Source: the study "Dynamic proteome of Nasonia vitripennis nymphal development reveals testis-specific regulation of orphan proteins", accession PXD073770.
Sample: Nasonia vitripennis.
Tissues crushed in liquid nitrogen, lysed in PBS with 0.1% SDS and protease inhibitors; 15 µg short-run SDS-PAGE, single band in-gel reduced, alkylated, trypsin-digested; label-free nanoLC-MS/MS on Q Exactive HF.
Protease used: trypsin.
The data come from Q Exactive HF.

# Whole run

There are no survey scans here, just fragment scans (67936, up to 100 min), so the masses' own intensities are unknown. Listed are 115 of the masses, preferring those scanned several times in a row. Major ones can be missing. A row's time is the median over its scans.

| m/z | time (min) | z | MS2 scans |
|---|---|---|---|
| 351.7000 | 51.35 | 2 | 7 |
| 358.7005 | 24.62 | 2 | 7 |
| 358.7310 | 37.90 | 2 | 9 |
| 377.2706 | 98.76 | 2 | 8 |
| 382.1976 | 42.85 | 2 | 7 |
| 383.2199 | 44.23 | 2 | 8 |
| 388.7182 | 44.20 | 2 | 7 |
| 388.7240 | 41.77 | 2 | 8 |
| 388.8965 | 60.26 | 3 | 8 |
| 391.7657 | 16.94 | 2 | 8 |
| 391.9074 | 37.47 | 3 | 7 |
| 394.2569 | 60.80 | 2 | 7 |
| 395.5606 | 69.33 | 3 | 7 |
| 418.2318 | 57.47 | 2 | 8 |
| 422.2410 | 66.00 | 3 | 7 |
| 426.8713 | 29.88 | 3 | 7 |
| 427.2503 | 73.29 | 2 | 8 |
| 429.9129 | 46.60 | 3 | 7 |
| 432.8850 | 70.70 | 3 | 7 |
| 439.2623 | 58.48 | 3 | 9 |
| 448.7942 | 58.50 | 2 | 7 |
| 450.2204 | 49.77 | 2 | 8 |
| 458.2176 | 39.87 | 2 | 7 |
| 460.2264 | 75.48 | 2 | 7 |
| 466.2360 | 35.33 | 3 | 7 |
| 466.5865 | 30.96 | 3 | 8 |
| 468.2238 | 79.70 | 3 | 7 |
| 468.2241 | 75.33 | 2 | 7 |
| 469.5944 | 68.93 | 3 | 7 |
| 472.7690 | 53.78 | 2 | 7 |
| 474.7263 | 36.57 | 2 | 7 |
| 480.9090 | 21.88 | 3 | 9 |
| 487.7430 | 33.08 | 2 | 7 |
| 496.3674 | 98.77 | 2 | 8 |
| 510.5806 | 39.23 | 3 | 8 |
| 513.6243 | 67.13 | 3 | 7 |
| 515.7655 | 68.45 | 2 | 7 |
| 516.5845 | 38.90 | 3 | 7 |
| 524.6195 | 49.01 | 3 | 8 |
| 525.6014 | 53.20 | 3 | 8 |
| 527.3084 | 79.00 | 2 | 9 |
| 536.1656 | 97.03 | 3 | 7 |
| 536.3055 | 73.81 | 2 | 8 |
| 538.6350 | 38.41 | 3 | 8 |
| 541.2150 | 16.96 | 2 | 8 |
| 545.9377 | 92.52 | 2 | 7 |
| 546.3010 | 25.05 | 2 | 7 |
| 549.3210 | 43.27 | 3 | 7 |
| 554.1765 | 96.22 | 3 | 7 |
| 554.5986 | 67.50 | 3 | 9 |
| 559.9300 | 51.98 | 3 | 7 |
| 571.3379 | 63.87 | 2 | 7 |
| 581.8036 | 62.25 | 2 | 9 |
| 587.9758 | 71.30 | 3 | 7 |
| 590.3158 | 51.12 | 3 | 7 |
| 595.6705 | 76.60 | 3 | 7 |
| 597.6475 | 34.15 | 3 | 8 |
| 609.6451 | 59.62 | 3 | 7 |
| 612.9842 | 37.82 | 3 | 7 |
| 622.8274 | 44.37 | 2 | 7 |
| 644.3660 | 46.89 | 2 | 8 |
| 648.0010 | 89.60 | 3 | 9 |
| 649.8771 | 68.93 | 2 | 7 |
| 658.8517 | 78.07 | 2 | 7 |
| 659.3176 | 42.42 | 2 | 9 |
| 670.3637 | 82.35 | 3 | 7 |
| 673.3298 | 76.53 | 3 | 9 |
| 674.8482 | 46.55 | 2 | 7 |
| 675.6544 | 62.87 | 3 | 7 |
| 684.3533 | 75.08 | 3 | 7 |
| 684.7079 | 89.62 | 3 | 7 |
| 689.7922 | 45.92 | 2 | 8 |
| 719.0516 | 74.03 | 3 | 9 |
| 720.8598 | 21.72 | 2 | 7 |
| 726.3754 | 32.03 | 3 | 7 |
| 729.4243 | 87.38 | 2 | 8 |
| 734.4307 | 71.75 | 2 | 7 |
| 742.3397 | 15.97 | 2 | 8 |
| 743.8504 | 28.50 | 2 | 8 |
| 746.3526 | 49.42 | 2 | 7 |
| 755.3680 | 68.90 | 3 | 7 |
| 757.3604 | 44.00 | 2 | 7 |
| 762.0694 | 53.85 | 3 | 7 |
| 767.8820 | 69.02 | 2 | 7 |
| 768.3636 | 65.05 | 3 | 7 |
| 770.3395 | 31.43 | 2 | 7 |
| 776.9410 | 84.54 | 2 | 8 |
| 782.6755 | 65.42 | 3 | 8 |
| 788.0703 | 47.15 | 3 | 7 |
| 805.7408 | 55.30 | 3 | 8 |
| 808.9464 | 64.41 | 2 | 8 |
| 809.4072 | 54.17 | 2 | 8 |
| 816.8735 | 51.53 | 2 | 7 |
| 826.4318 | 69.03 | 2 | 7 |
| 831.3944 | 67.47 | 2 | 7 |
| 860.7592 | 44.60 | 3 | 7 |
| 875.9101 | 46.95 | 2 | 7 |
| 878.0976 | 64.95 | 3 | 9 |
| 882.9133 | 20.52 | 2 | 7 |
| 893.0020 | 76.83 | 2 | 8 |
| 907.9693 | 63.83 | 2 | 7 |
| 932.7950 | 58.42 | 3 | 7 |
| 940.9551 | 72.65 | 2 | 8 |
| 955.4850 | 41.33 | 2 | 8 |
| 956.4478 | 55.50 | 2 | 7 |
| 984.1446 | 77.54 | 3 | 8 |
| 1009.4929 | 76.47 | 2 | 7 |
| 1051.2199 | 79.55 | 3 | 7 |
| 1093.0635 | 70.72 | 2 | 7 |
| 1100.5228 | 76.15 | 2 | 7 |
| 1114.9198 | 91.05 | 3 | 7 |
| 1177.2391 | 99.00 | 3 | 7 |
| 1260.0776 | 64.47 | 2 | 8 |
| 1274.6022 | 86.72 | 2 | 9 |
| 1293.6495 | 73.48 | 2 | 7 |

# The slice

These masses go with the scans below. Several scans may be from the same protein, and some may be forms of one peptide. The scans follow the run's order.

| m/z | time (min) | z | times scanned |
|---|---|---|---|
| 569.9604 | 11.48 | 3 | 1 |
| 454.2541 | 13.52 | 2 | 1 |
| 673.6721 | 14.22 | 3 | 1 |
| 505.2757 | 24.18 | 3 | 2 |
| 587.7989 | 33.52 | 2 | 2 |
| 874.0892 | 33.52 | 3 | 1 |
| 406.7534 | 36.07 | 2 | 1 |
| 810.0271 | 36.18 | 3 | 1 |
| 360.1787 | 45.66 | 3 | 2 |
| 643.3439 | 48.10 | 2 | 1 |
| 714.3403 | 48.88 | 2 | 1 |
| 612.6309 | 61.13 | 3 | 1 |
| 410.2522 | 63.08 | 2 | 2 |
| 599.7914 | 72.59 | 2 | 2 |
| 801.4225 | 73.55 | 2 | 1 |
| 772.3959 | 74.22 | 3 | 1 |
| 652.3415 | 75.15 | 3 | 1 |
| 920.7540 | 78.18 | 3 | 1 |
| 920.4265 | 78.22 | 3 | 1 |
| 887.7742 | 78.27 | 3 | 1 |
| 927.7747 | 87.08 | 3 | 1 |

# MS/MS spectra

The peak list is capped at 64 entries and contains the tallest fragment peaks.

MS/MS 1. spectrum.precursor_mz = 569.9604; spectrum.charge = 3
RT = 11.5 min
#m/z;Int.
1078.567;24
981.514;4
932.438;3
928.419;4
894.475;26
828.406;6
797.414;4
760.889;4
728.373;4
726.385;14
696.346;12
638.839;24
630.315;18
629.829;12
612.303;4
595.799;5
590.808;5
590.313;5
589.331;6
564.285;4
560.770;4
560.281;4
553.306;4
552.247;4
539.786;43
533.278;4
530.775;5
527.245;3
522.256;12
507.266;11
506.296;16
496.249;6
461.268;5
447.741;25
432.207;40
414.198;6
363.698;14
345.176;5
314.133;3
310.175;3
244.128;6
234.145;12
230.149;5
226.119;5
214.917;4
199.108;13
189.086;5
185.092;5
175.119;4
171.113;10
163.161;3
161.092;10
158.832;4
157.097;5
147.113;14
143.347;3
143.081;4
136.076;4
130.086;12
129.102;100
Top hit: STKDPTPSPAHQVQSK 99%
Interpreted peaks:
* 129.102 = y1-H2O
* 130.086 = y1-NH3
* 147.113 = y1
* 157.097 = int. PS-CO
* 161.092 = a2
* 171.113 = int. PT-CO
* 185.092 = int. PS
* 189.086 = b2
* 199.108 = int. PT
* 230.149 = int. TK
* 234.145 = y2
* 244.128 = int. KD
* 314.133 = int. DPT
* 345.176 = y3-NH3
* 363.698 = y6(2+)
* 414.198 = b4-H2O
* 432.207 = b4
* 447.741 = y8(2+)
* 461.268 = y4
* 507.266 = y14(3+)
* 530.775 = y10-H2O(2+)
* 533.278 = int. PAHQV
* 539.786 = y10(2+)
* 560.281 = b11(2+)
* 564.285 = prec-NH3(3+)
* 589.331 = y5
* 590.313 = y11(2+)
* 612.303 = b6-H2O
* 629.829 = y12-H2O(2+)
* 630.315 = b6
* 638.839 = y12(2+)
* 696.346 = y13(2+)
* 726.385 = y6
* 797.414 = y7
* 894.475 = y8
* 981.514 = y9
* 1078.567 = y10

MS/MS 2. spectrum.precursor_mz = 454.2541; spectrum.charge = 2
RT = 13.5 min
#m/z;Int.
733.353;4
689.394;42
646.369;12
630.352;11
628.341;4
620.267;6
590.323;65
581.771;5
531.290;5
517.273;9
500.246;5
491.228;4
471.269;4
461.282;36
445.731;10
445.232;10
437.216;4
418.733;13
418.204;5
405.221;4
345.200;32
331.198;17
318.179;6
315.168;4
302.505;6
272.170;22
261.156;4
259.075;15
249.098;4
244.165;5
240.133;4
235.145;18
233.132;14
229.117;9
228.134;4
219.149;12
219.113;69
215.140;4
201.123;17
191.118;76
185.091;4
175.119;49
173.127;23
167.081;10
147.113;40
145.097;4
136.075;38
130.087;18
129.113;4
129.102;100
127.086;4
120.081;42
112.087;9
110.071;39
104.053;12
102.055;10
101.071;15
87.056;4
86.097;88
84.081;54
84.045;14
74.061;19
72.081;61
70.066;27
Top hit: AFVEASKR 99%
Interpreted peaks:
* 72.081 = immonium V
* 84.045 = immonium E-H2O
* 84.081 = immonium K-NH3
* 102.055 = immonium E
* 112.087 = immonium R-NH3
* 120.081 = immonium F
* 129.113 = immonium R
* 175.119 = y1
* 191.118 = a2
* 219.113 = b2
* 318.179 = b3
* 345.200 = y6(2+)
* 418.733 = y7(2+)
* 461.282 = y4
* 500.246 = b5-H2O
* 590.323 = y5
* 689.394 = y6

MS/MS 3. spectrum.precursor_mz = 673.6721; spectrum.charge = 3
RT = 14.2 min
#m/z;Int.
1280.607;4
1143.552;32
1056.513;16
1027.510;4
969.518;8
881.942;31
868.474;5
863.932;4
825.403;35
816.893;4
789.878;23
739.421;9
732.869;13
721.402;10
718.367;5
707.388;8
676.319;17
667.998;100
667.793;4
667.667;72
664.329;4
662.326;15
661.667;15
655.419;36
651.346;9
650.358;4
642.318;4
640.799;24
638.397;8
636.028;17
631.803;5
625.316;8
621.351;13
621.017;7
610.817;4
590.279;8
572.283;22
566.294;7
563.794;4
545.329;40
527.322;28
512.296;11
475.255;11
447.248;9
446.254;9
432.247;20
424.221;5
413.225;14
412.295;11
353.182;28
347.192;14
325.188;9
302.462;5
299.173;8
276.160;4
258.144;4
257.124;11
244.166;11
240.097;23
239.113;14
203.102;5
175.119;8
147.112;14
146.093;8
Top hit: QQLANLAHSGGSHKDQAEK 99%
Interpreted peaks:
* 147.112 = y1
* 239.113 = b2-H2O
* 240.097 = b2-NH3
* 257.124 = b2
* 258.144 = y2-H2O
* 276.160 = y2
* 299.173 = int. LAN
* 347.192 = y3
* 353.182 = b3-NH3
* 424.221 = b4-NH3
* 475.255 = y4
* 572.283 = y11(2+)
* 590.279 = y5
* 631.803 = y12-H2O(2+)
* 640.799 = y12(2+)
* 642.318 = b13-H2O(2+)
* 650.358 = b6-H2O
* 651.346 = b6-NH3
* 667.667 = prec-H2O(3+)
* 667.998 = prec-NH3(3+)
* 676.319 = y13(2+)
* 718.367 = y6
* 721.402 = b7-H2O
* 732.869 = y14(2+)
* 739.421 = b7
* 789.878 = y15(2+)
* 816.893 = y16-NH3(2+)
* 825.403 = y16(2+)
* 863.932 = b17-NH3(2+)
* 881.942 = y17(2+)
* 1056.513 = y10
* 1143.552 = y11
* 1280.607 = y12

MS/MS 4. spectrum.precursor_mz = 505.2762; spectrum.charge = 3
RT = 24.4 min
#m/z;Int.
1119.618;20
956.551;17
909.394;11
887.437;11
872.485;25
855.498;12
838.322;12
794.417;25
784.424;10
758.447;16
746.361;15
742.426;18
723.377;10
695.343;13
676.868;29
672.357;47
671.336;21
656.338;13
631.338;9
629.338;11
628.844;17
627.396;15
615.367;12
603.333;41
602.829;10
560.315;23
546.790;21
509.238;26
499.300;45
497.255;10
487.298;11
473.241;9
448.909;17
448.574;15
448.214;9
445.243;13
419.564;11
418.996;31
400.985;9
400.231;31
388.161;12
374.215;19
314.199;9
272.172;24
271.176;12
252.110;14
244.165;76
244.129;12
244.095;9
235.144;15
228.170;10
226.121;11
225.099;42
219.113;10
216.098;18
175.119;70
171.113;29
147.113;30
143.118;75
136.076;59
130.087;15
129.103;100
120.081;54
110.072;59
Top hit: AVSHYTLDKVQPR 99%
Interpreted peaks:
* 110.072 = immonium H
* 136.076 = immonium Y
* 143.118 = a2
* 171.113 = b2
* 175.119 = y1
* 272.172 = y2
* 314.199 = y5(2+)
* 388.161 = int. SHY
* 400.231 = y3
* 419.564 = y10(3+)
* 448.574 = y11(3+)
* 448.909 = y11(3+) iso1
* 499.300 = y4
* 560.315 = y9(2+)
* 627.396 = y5
* 628.844 = y10(2+)
* 672.357 = y11(2+)
* 742.426 = y6
* 855.498 = y7
* 887.437 = b8
* 956.551 = y8
* 1119.618 = y9

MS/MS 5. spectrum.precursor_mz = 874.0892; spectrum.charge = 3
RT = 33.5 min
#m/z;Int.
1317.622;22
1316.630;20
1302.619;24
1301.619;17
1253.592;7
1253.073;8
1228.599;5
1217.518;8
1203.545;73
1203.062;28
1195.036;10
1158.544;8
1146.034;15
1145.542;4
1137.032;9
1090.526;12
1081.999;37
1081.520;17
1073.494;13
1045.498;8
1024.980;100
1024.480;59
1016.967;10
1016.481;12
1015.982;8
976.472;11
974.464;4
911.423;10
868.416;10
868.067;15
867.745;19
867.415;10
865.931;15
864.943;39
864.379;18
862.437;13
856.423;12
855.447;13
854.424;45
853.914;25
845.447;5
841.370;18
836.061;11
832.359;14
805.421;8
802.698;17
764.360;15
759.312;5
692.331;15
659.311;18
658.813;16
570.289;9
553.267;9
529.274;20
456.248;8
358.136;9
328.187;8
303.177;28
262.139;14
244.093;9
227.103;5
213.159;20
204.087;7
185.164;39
Top hit: IVDQNPEDRPHPENNGLYPEQR as its M+3 isotope 90%; IVDQN(+0.98)PEDRPHPENNGLYPEQR as its M+2 isotope 5%
Deamidation and a 13C precursor both add about 1 Da.
Interpreted peaks (best match):
* 185.164 = a2
* 213.159 = b2
* 227.103 = int. PE
* 244.093 = int. DQ
* 303.177 = y2
* 328.187 = b3
* 358.136 = int. DQN
* 456.248 = b4
* 529.274 = y4
* 553.267 = b5-NH3
* 570.289 = b5
* 658.813 = y11(2+)
* 659.311 = y11(2+) iso1
* 692.331 = y5
* 764.360 = b13(2+)
* 805.421 = y6
* 853.914 = y14(2+)
* 862.437 = y7
* 867.415 = prec-NH3(3+)
* 867.745 = prec-NH3(3+) iso1
* 911.423 = b8
* 976.472 = y8
* 1015.982 = y17-NH3(2+)
* 1016.481 = y17-NH3(2+) iso1
* 1024.480 = y17(2+)
* 1024.980 = y17(2+) iso1
* 1073.494 = y9-NH3
* 1081.520 = y18(2+)
* 1090.526 = y9
* 1137.032 = y19-NH3(2+)
* 1145.542 = y19(2+)
* 1146.034 = y19(2+) iso1
* 1203.062 = y20(2+)
* 1301.619 = b11
* 1302.619 = b11 iso1
* 1316.630 = y11
* 1317.622 = y11 iso1

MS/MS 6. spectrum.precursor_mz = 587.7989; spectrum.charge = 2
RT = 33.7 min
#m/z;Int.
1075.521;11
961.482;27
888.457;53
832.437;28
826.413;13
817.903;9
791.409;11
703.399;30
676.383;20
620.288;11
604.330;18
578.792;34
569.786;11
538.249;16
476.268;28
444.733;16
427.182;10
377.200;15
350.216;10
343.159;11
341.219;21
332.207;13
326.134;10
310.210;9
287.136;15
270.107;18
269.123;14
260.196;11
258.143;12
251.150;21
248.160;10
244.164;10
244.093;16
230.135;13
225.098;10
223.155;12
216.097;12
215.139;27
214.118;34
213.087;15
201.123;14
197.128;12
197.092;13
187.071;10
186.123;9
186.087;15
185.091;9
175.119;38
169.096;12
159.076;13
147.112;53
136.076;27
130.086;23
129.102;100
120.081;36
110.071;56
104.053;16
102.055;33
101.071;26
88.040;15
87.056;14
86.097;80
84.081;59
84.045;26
Top hit: QGTPDTVVMAR 95%
Interpreted peaks:
* 84.045 = immonium Q-NH3
* 88.040 = immonium D
* 101.071 = a1
* 104.053 = immonium M
* 175.119 = y1
* 186.087 = b2
* 269.123 = b3-H2O
* 270.107 = b3-NH3
* 287.136 = b3
* 377.200 = y3
* 444.733 = y8(2+)
* 476.268 = y4
* 578.792 = prec-H2O(2+)
* 676.383 = y6
* 791.409 = y7
* 888.457 = y8
Likely co-fragmented peptide: VNEEVQDLTK [z=2] - y1 147.112, b2 214.118, y2 248.160, b3 343.159, y5 604.330, y6 703.399, y7 832.437, y8 961.482, y9 1075.521

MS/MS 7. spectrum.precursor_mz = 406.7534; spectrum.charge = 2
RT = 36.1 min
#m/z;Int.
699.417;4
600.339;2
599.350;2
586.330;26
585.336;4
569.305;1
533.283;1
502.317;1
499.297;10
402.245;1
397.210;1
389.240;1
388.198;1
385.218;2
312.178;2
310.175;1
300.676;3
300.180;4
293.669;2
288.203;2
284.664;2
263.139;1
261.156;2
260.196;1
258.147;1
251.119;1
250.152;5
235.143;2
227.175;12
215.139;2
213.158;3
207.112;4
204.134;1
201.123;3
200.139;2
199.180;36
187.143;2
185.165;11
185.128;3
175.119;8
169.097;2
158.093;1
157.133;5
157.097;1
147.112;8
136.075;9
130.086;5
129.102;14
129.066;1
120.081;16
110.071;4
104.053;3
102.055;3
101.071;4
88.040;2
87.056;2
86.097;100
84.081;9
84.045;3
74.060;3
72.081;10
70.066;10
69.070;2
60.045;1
Top hit: ILSPNLR 99%
Interpreted peaks:
* 60.045 = immonium S
* 70.066 = immonium P
* 86.097 = immonium L/I
* 87.056 = immonium N
* 158.093 = y1-NH3
* 175.119 = y1
* 199.180 = a2
* 201.123 = int. LS
* 227.175 = b2
* 250.152 = y4(2+)
* 284.664 = y5-H2O(2+)
* 288.203 = y2
* 293.669 = y5(2+)
* 385.218 = y3-NH3
* 402.245 = y3
* 499.297 = y4
* 569.305 = y5-NH3
* 586.330 = y5
* 699.417 = y6

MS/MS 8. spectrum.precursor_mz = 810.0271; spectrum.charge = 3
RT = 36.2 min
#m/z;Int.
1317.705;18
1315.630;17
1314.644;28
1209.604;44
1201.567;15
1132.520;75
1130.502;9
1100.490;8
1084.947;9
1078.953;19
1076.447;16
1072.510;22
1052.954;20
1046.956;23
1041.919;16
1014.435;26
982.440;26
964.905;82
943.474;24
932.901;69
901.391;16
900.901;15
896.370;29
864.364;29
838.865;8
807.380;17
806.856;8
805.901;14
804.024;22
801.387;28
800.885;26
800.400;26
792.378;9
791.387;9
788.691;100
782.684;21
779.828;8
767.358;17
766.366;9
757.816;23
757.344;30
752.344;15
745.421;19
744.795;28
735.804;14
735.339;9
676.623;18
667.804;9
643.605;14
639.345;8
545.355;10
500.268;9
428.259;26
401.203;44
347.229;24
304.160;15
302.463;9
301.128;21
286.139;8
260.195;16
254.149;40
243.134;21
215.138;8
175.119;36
Top hit: GTIEVHDEM(+15.99)EEM(+15.99)RAEYESIK 90%
Interpreted peaks:
* 254.149 = b3-H2O
* 260.195 = y2
* 347.229 = y3
* 401.203 = b4
* 500.268 = b5
* 639.345 = y5
* 752.344 = b7
* 788.691 = prec-CH4SO(3+)
* 804.024 = prec-H2O(3+)
* 806.856 = y13-CH4SO(2+)
* 838.865 = y13(2+)
* 896.370 = y14(2+)
* 932.901 = y15-CH4SO(2+)
* 964.905 = y15(2+)
* 982.440 = y16-CH4SO(2+)
* 1014.435 = y16(2+)
* 1046.956 = y17-CH4SO(2+)
* 1076.447 = b18-NH3(2+)
* 1078.953 = y17(2+)
* 1084.947 = b18(2+)

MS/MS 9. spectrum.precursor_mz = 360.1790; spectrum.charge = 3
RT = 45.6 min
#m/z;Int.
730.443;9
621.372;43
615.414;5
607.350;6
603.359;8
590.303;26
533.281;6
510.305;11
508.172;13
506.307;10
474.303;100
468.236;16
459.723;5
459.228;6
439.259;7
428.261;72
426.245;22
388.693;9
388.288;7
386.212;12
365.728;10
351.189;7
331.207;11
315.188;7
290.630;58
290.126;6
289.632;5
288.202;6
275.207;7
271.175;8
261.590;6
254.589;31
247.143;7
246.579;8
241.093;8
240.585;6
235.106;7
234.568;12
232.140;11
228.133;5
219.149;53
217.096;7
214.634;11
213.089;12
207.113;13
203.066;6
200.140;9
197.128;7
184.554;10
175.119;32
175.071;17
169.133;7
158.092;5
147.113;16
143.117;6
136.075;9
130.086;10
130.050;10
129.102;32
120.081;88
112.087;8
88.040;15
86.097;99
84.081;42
Top hit: no reliable match

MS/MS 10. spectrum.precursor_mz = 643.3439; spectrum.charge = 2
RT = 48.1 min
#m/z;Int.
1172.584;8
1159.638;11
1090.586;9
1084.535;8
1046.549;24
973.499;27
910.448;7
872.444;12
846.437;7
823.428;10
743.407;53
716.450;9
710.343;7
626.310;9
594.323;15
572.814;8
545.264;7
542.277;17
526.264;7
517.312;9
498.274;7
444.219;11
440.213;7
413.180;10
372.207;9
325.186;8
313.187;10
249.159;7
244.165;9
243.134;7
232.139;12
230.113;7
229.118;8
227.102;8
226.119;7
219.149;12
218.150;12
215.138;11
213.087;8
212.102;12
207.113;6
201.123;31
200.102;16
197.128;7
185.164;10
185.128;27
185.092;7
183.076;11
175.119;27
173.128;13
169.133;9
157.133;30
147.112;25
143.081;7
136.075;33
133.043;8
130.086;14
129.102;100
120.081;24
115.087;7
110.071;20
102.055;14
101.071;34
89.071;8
Top hit: IAQTEPEWIAK 99%
Interpreted peaks:
* 101.071 = immonium Q
* 102.055 = immonium E
* 129.102 = y1-H2O
* 130.086 = y1-NH3
* 147.112 = y1
* 157.133 = a2
* 185.128 = b2
* 201.123 = y2-NH3
* 218.150 = y2
* 313.187 = b3
* 372.207 = y6(2+)
* 413.180 = int. PEW
* 517.312 = y4
* 526.264 = int. PEWI
* 542.277 = y9-H2O(2+)
* 743.407 = y6
* 872.444 = y7
* 973.499 = y8
* 1084.535 = y9-NH3
* 1172.584 = y10

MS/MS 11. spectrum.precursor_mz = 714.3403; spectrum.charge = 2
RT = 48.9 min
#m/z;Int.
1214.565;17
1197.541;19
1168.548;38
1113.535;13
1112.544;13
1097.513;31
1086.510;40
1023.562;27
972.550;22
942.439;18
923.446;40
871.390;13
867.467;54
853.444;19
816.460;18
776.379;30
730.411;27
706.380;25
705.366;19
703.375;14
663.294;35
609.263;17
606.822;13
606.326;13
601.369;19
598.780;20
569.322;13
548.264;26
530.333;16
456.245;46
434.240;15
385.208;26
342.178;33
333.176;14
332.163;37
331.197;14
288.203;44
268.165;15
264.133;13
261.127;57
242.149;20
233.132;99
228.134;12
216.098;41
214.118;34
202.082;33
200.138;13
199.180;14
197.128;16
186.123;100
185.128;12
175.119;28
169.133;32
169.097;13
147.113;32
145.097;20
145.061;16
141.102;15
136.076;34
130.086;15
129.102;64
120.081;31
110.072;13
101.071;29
Top hit: NVQYFIDSQGEK 90%
Interpreted peaks:
* 101.071 = immonium Q
* 120.081 = immonium F
* 129.102 = y1-H2O
* 130.086 = y1-NH3
* 136.076 = immonium Y
* 147.113 = y1
* 186.123 = a2
* 214.118 = b2
* 333.176 = y3
* 342.178 = b3
* 548.264 = y5
* 598.780 = y10-H2O(2+)
* 663.294 = y6
* 776.379 = y7
* 923.446 = y8
* 1086.510 = y9
* 1197.541 = y10-NH3
* 1214.565 = y10

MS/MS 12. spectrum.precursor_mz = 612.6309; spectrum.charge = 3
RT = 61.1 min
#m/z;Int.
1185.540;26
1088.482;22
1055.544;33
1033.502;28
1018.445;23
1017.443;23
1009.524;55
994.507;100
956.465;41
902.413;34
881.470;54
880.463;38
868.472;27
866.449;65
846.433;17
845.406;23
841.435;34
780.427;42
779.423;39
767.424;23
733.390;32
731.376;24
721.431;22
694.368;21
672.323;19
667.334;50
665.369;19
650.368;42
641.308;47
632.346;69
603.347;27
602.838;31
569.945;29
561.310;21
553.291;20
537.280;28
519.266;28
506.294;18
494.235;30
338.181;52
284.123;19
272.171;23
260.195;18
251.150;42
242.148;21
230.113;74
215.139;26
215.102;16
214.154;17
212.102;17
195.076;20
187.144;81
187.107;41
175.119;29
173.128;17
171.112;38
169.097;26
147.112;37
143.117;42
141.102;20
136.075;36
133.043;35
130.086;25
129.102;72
Top hit: IHGQTIPADGGFFSMTR as its M+1 isotope 90%
Interpreted peaks:
* 175.119 = y1
* 251.150 = b2
* 284.123 = int. PAD
* 494.235 = y4
* 519.266 = b5-H2O
* 537.280 = b5
* 632.346 = b6-H2O
* 641.308 = y5
* 650.368 = b6
* 845.406 = y7
* 902.413 = y8
* 1017.443 = y9
* 1018.445 = y9 iso1
* 1088.482 = y10
* 1185.540 = y11

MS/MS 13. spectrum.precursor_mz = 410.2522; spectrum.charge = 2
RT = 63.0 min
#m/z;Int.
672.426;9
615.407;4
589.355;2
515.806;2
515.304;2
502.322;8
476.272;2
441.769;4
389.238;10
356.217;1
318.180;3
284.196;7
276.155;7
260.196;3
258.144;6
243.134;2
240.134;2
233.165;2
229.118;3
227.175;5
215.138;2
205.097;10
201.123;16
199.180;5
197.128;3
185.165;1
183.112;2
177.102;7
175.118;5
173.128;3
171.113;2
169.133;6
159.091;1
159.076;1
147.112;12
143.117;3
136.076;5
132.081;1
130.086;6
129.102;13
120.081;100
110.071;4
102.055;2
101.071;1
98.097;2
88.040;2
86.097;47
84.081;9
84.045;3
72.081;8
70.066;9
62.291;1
Top hit: FGLLLEK 99%
Interpreted peaks:
* 84.045 = immonium E-H2O
* 84.081 = immonium K-NH3
* 86.097 = immonium L/I
* 102.055 = immonium E
* 120.081 = immonium F
* 129.102 = y1-H2O
* 130.086 = y1-NH3
* 143.117 = int. GL-CO
* 147.112 = y1
* 171.113 = int. GL
* 177.102 = a2
* 199.180 = int. LL-CO
* 205.097 = b2
* 215.138 = int. LE-CO
* 227.175 = int. LL
* 243.134 = int. LE
* 258.144 = y2-H2O
* 276.155 = y2
* 284.196 = int. GLL
* 318.180 = b3
* 356.217 = int. LLE
* 389.238 = y3
* 502.322 = y4
* 615.407 = y5
* 672.426 = y6

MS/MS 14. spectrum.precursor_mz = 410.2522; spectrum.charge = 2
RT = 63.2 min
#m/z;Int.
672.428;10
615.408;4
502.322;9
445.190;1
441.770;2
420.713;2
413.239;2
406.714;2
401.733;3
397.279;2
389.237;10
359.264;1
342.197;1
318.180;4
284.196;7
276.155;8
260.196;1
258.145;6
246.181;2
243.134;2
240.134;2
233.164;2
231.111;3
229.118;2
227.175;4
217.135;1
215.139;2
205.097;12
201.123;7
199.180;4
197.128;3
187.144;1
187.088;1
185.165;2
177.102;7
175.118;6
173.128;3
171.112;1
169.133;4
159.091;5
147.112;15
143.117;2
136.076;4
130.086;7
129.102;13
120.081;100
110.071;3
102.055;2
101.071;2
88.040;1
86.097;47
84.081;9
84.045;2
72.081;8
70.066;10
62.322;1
Same precursor as scan 13 and at about the same time. Shared peaks include that scan's b2, b3, y1, y2, y3, y4, y5 and y6.
Top hit: FGLLLEK 99%
Interpreted peaks:
* 84.045 = immonium E-H2O
* 84.081 = immonium K-NH3
* 86.097 = immonium L/I
* 102.055 = immonium E
* 120.081 = immonium F
* 129.102 = y1-H2O
* 130.086 = y1-NH3
* 143.117 = int. GL-CO
* 147.112 = y1
* 171.112 = int. GL
* 177.102 = a2
* 187.088 = b2-H2O
* 199.180 = int. LL-CO
* 205.097 = b2
* 215.139 = int. LE-CO
* 227.175 = int. LL
* 243.134 = int. LE
* 258.145 = y2-H2O
* 276.155 = y2
* 284.196 = int. GLL
* 318.180 = b3
* 389.237 = y3
* 397.279 = int. GLLL
* 502.322 = y4
* 615.408 = y5
* 672.428 = y6

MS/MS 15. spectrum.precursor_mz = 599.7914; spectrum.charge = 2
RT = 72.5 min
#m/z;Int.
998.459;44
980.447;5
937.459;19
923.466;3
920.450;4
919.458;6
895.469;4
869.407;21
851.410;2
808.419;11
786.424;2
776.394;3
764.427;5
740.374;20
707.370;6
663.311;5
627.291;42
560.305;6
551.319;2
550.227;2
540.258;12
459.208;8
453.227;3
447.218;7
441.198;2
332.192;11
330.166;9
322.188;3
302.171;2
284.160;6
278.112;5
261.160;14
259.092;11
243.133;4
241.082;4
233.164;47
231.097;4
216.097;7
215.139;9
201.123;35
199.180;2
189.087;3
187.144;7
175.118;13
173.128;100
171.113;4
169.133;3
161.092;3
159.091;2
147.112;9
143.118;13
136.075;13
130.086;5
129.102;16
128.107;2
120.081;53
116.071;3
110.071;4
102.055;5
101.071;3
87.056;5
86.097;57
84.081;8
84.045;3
Top hit: SIEEISSMFR 99%
Interpreted peaks:
* 84.045 = immonium E-H2O
* 86.097 = immonium L/I
* 102.055 = immonium E
* 120.081 = immonium F
* 173.128 = a2
* 175.118 = y1
* 201.123 = b2
* 215.139 = int. IE-CO
* 231.097 = int. EE-CO
* 241.082 = int. EE-H2O
* 243.133 = int. IE
* 259.092 = int. EE
* 302.171 = a3
* 322.188 = y2
* 330.166 = b3
* 441.198 = b4-H2O
* 453.227 = y3
* 459.208 = b4
* 540.258 = y4
* 627.291 = y5
* 740.374 = y6
* 851.410 = y7-H2O
* 980.447 = y8-H2O
* 998.459 = y8

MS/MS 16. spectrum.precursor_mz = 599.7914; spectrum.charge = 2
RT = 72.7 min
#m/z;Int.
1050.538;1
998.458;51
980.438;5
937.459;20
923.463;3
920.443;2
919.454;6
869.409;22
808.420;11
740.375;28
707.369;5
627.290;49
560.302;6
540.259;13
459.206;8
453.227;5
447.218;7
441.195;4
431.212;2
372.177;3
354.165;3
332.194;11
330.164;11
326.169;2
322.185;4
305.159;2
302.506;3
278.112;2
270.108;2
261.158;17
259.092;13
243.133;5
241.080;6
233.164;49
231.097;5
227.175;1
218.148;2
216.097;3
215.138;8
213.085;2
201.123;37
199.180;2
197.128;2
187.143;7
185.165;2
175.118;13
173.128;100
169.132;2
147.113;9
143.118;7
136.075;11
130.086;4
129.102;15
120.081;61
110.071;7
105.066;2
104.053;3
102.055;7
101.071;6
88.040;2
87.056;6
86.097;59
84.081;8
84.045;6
The same precursor as scan 15 and at about the same time. Recurring here: that scan's b4, y1, y2, y3, y4, y5, y6 and y8.
Top hit: SIEEISSMFR 99%
Interpreted peaks:
* 84.045 = immonium E-H2O
* 86.097 = immonium L/I
* 102.055 = immonium E
* 104.053 = immonium M
* 120.081 = immonium F
* 173.128 = a2
* 175.118 = y1
* 201.123 = b2
* 215.138 = int. IE-CO
* 231.097 = int. EE-CO
* 241.080 = int. EE-H2O
* 243.133 = int. IE
* 259.092 = int. EE
* 305.159 = y2-NH3
* 322.185 = y2
* 330.164 = b3
* 354.165 = int. IEE-H2O
* 372.177 = int. IEE
* 431.212 = a4
* 441.195 = b4-H2O
* 453.227 = y3
* 459.206 = b4
* 540.259 = y4
* 627.290 = y5
* 740.375 = y6
* 869.409 = y7
* 998.458 = y8

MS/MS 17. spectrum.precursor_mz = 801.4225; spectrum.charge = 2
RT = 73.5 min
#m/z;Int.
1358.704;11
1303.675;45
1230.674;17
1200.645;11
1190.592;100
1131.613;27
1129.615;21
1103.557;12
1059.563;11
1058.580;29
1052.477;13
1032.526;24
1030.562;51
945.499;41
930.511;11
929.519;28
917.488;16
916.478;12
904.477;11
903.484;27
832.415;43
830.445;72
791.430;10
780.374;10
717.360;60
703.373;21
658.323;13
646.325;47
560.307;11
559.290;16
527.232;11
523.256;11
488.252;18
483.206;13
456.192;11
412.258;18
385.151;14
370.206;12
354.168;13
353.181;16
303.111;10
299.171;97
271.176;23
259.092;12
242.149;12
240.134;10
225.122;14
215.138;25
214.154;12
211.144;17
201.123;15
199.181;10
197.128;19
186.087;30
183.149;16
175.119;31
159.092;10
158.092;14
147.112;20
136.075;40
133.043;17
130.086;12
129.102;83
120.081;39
Top hit: NALIC(+57.02)TVLASAGQQR 99%
Interpreted peaks:
* 133.043 = immonium C(cam)
* 158.092 = a2
* 175.119 = y1
* 186.087 = b2
* 201.123 = int. TV
* 271.176 = a3
* 299.171 = b3
* 412.258 = b4
* 488.252 = y4
* 559.290 = y5
* 646.325 = y6
* 717.360 = y7
* 830.445 = y8
* 929.519 = y9
* 1030.562 = y10
* 1190.592 = y11
* 1303.675 = y12

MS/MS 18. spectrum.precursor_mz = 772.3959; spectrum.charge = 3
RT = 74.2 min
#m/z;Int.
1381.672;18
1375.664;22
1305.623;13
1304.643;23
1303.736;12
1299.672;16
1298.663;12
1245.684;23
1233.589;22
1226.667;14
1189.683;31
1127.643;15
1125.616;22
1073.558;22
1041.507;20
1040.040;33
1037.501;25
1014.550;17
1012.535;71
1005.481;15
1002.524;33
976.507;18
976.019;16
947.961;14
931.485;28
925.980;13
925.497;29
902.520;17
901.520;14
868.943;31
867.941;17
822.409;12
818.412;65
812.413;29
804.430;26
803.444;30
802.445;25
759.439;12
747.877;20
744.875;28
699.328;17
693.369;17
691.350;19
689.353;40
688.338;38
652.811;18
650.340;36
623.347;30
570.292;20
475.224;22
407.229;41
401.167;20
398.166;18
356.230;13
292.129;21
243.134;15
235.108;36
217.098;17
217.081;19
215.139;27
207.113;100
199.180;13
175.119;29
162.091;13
Top hit: unassigned
Seems to contain ions of: SFGATLEIITDKSQEGSQFVR [z=3] - y1 175.119, b2 235.108, b3 292.129, y6 693.369, y7 822.409, y9 1037.501, y12 1381.672

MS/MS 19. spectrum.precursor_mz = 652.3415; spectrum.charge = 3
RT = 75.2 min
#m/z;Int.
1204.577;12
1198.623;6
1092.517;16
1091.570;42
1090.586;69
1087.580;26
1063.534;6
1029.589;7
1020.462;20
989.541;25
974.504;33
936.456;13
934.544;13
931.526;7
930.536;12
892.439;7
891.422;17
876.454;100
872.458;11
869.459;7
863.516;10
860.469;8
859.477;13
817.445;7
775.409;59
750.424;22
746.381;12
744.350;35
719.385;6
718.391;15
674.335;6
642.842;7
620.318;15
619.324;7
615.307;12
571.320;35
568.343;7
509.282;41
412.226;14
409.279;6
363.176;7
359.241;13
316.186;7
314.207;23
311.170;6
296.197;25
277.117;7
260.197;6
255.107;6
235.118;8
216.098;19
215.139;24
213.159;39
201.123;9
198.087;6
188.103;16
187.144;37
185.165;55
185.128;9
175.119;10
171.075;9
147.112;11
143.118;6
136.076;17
Top hit: RSELEEFEALLQPHQK as its M+1 isotope 99%
Interpreted peaks:
* 147.112 = y1
* 412.226 = y3
* 509.282 = y4
* 615.307 = b5
* 620.318 = y5-NH3
* 744.350 = b6
* 750.424 = y6
* 863.516 = y7
* 891.422 = b7
* 934.544 = y8
* 1020.462 = b8
* 1204.577 = b10

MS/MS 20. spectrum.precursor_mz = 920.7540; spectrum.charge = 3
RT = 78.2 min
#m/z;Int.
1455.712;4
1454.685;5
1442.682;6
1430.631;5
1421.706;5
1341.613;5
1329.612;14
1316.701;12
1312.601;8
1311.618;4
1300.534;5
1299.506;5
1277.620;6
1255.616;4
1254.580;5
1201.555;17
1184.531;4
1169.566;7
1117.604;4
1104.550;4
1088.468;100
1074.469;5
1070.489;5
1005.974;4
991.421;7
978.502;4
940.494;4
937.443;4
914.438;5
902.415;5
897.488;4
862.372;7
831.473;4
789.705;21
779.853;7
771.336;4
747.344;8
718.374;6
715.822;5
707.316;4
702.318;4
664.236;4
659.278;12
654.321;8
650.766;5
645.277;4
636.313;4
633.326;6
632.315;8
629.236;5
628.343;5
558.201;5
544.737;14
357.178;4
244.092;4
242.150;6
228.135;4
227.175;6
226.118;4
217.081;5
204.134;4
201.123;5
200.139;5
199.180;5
Top hit: APQDKNPYC(+57.02)NEIQIPEDDYFFR as its M+1 isotope 99%
Interpreted peaks:
* 226.118 = int. PQ
* 242.150 = int. IQ
* 244.092 = int. QD
* 357.178 = int. NEI
* 544.737 = y8(2+)
* 632.315 = y4
* 636.313 = b6-H2O
* 650.766 = b11-NH3(2+)
* 654.321 = b6
* 659.278 = b11(2+)
* 664.236 = int. PYC(+57.02)NE
* 707.316 = b12-NH3(2+)
* 715.822 = b12(2+)
* 747.344 = y5
* 771.336 = b13-NH3(2+)
* 779.853 = b13(2+)
* 862.372 = y6
* 914.438 = b8
* 991.421 = y7
* 1074.469 = b9
* 1088.468 = y8
* 1184.531 = y9-NH3
* 1201.555 = y9
* 1300.534 = b11-NH3
* 1311.618 = y10-H2O
* 1312.601 = y10-NH3
* 1329.612 = y10
* 1430.631 = b12
* 1442.682 = y11

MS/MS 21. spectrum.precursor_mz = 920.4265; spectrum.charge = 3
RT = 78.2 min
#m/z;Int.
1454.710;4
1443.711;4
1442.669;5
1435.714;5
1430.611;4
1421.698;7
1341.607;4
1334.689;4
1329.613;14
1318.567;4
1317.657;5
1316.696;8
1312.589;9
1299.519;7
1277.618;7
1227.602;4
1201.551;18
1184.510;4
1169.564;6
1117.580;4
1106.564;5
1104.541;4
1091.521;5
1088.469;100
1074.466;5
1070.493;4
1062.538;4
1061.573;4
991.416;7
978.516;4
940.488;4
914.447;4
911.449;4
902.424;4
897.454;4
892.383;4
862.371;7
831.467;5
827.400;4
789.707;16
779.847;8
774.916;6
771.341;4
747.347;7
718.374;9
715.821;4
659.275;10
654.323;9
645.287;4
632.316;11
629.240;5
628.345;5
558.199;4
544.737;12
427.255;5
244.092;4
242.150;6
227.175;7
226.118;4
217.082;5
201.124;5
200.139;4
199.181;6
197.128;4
Top hit: APQDKNPYC(+57.02)NEIQIPEDDYFFR 90%
Interpreted peaks:
* 226.118 = int. PQ
* 242.150 = int. IQ
* 244.092 = int. QD
* 544.737 = y8(2+)
* 632.316 = y4
* 654.323 = b6
* 659.275 = b11(2+)
* 715.821 = b12(2+)
* 747.347 = y5
* 771.341 = b13-NH3(2+)
* 779.847 = b13(2+)
* 827.400 = b14-H2O(2+)
* 862.371 = y6
* 914.447 = b8
* 991.416 = y7
* 1074.466 = b9
* 1088.469 = y8
* 1184.510 = y9-NH3
* 1201.551 = y9
* 1299.519 = b11-H2O
* 1312.589 = y10-NH3
* 1329.613 = y10
* 1430.611 = b12
* 1442.669 = y11

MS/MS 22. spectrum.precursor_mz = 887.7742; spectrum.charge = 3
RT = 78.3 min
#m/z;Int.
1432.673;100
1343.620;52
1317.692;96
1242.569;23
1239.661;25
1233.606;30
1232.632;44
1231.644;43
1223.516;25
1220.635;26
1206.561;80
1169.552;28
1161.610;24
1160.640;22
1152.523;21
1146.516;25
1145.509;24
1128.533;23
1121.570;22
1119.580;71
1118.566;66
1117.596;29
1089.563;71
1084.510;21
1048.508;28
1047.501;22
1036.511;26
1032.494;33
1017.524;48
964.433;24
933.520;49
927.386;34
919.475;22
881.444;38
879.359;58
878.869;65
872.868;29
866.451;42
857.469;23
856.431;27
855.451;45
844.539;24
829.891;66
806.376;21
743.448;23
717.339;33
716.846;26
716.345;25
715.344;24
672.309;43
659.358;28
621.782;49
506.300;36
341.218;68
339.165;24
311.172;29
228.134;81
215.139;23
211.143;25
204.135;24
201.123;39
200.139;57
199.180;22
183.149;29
Top hit: RFDGLC(+57.02)TNLEHPTWGASLSPFVR as its M+1 isotope 90%
Interpreted peaks:
* 659.358 = y12(2+)
* 672.309 = b11(2+)
* 881.444 = prec-H2O(3+)
* 933.520 = y9
* 964.433 = b8
* 1036.511 = y18(2+)
* 1119.580 = y10
* 1121.570 = y20(2+)
* 1206.561 = b10
* 1220.635 = y11
* 1317.692 = y12
* 1343.620 = b11

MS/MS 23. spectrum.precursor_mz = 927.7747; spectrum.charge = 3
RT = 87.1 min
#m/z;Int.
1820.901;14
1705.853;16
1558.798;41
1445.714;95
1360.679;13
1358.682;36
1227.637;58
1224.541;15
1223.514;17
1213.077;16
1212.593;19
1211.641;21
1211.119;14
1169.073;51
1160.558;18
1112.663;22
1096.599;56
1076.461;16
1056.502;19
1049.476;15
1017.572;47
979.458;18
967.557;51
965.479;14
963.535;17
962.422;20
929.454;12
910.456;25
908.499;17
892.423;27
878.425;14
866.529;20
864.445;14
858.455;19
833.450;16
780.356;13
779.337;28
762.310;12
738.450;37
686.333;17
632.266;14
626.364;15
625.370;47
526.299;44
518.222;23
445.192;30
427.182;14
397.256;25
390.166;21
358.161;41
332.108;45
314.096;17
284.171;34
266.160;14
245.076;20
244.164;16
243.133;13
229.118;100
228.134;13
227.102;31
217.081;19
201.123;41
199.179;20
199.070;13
Top hit: IDESPEYQNFLSMMETQIVELHK 99%
Interpreted peaks:
* 199.070 = int. ES-H2O
* 201.123 = a2
* 217.081 = int. ES
* 227.102 = int. PE
* 229.118 = b2
* 243.133 = int. EL
* 245.076 = int. DE
* 266.160 = y2-H2O
* 284.171 = y2
* 314.096 = int. DES-H2O
* 332.108 = int. DES
* 358.161 = b3
* 390.166 = int. PEY
* 397.256 = y3
* 427.182 = b4-H2O
* 445.192 = b4
* 518.222 = int. PEYQ
* 526.299 = y4
* 625.370 = y5
* 632.266 = int. PEYQN
* 738.450 = y6
* 779.337 = int. PEYQNF
* 910.456 = y15(2+)
* 962.422 = b8
* 965.479 = y16-H2O(2+)
* 967.557 = y8
* 1076.461 = b9
* 1096.599 = y9
* 1160.558 = y19-NH3(2+)
* 1169.073 = y19(2+)
* 1212.593 = y20(2+)
* 1223.514 = b10
* 1227.637 = y10
* 1358.682 = y11
* 1445.714 = y12
* 1558.798 = y13
* 1705.853 = y14

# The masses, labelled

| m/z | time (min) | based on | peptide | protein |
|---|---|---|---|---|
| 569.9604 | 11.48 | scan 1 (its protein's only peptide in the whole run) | STKDPTPSPAHQVQSK | Transcriptional repressor p66 coiled-coil MBD2-interaction domain-containing protein (A0A7M7HFS1) (rests on one peptide) |
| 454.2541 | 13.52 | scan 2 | AFVEASKR | Chorion peroxidase (A0A7M7QHG0) |
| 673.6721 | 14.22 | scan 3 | QQLANLAHSGGSHKDQAEK | COP9 signalosome complex subunit 4 (A0A7M7G989) |
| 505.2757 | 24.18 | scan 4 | AVSHYTLDKVQPR | COP9 signalosome complex subunit 4 (A0A7M7G989) |
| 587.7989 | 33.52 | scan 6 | QGTPDTVVMAR | Prominin-like protein (A0A7M7M2S4) |
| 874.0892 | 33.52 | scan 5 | IVDQNPEDRPHPENNGLYPEQR as its M+3 isotope | Prominin-like protein (A0A7M7M2S4) |
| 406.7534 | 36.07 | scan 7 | ILSPNLR | Prominin-like protein (A0A7M7M2S4) |
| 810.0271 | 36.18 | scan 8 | GTIEVHDEM(+15.99)EEM(+15.99)RAEYESIK | Major facilitator superfamily (MFS) profile domain-containing protein (A0A7M7IW34) |
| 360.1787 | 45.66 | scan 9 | unlabelled | - |
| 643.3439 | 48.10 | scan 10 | IAQTEPEWIAK | COP9 signalosome complex subunit 4 (A0A7M7G989) |
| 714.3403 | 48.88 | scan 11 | NVQYFIDSQGEK | Prominin-like protein (A0A7M7M2S4) |
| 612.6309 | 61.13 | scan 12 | IHGQTIPADGGFFSMTR as its M+1 isotope | Aldehyde dehydrogenase domain-containing protein (A0A7M7QWC3) |
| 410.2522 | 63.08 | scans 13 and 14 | FGLLLEK | Chorion peroxidase (A0A7M7QHG0) |
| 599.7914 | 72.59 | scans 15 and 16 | SIEEISSMFR | Major facilitator superfamily (MFS) profile domain-containing protein (A0A7M7IW34) |
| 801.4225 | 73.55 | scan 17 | NALIC(+57.02)TVLASAGQQR | COP9 signalosome complex subunit 4 (A0A7M7G989) |
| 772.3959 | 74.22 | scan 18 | unlabelled | - |
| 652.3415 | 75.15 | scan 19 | RSELEEFEALLQPHQK as its M+1 isotope | COP9 signalosome complex subunit 4 (A0A7M7G989) |
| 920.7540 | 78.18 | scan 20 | APQDKNPYC(+57.02)NEIQIPEDDYFFR as its M+1 isotope | Chorion peroxidase (A0A7M7QHG0) |
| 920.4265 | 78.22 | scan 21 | APQDKNPYC(+57.02)NEIQIPEDDYFFR | Chorion peroxidase (A0A7M7QHG0) |
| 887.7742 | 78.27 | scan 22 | RFDGLC(+57.02)TNLEHPTWGASLSPFVR as its M+1 isotope | Chorion peroxidase (A0A7M7QHG0) |
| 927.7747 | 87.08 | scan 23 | IDESPEYQNFLSMMETQIVELHK | T-complex protein 11-like protein 1 (A0A7M7LQU4) |

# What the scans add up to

- Scans 2, 13, 14, 20, 21 and 22: 4 peptides of Chorion peroxidase (A0A7M7QHG0). These scans cover residues 83-90, 165-187, 267-288 and 459-465 of its 758 residues.
- Scans 3, 4, 10, 17 and 19: 5 peptides of COP9 signalosome complex subunit 4 (A0A7M7G989). These scans cover residues 11-29, 87-99, 232-246, 279-294 and 394-404 of its 412 residues.
- Scans 5, 6, 7 and 11: 4 peptides of Prominin-like protein (A0A7M7M2S4). These scans cover residues 476-497, 1069-1075, 1180-1191 and 1292-1302 of its 1317 residues.
- Scans 8, 15 and 16: 2 peptides of Major facilitator superfamily (MFS) profile domain-containing protein (A0A7M7IW34). These scans cover residues 344-363 and 578-587 of its 592 residues.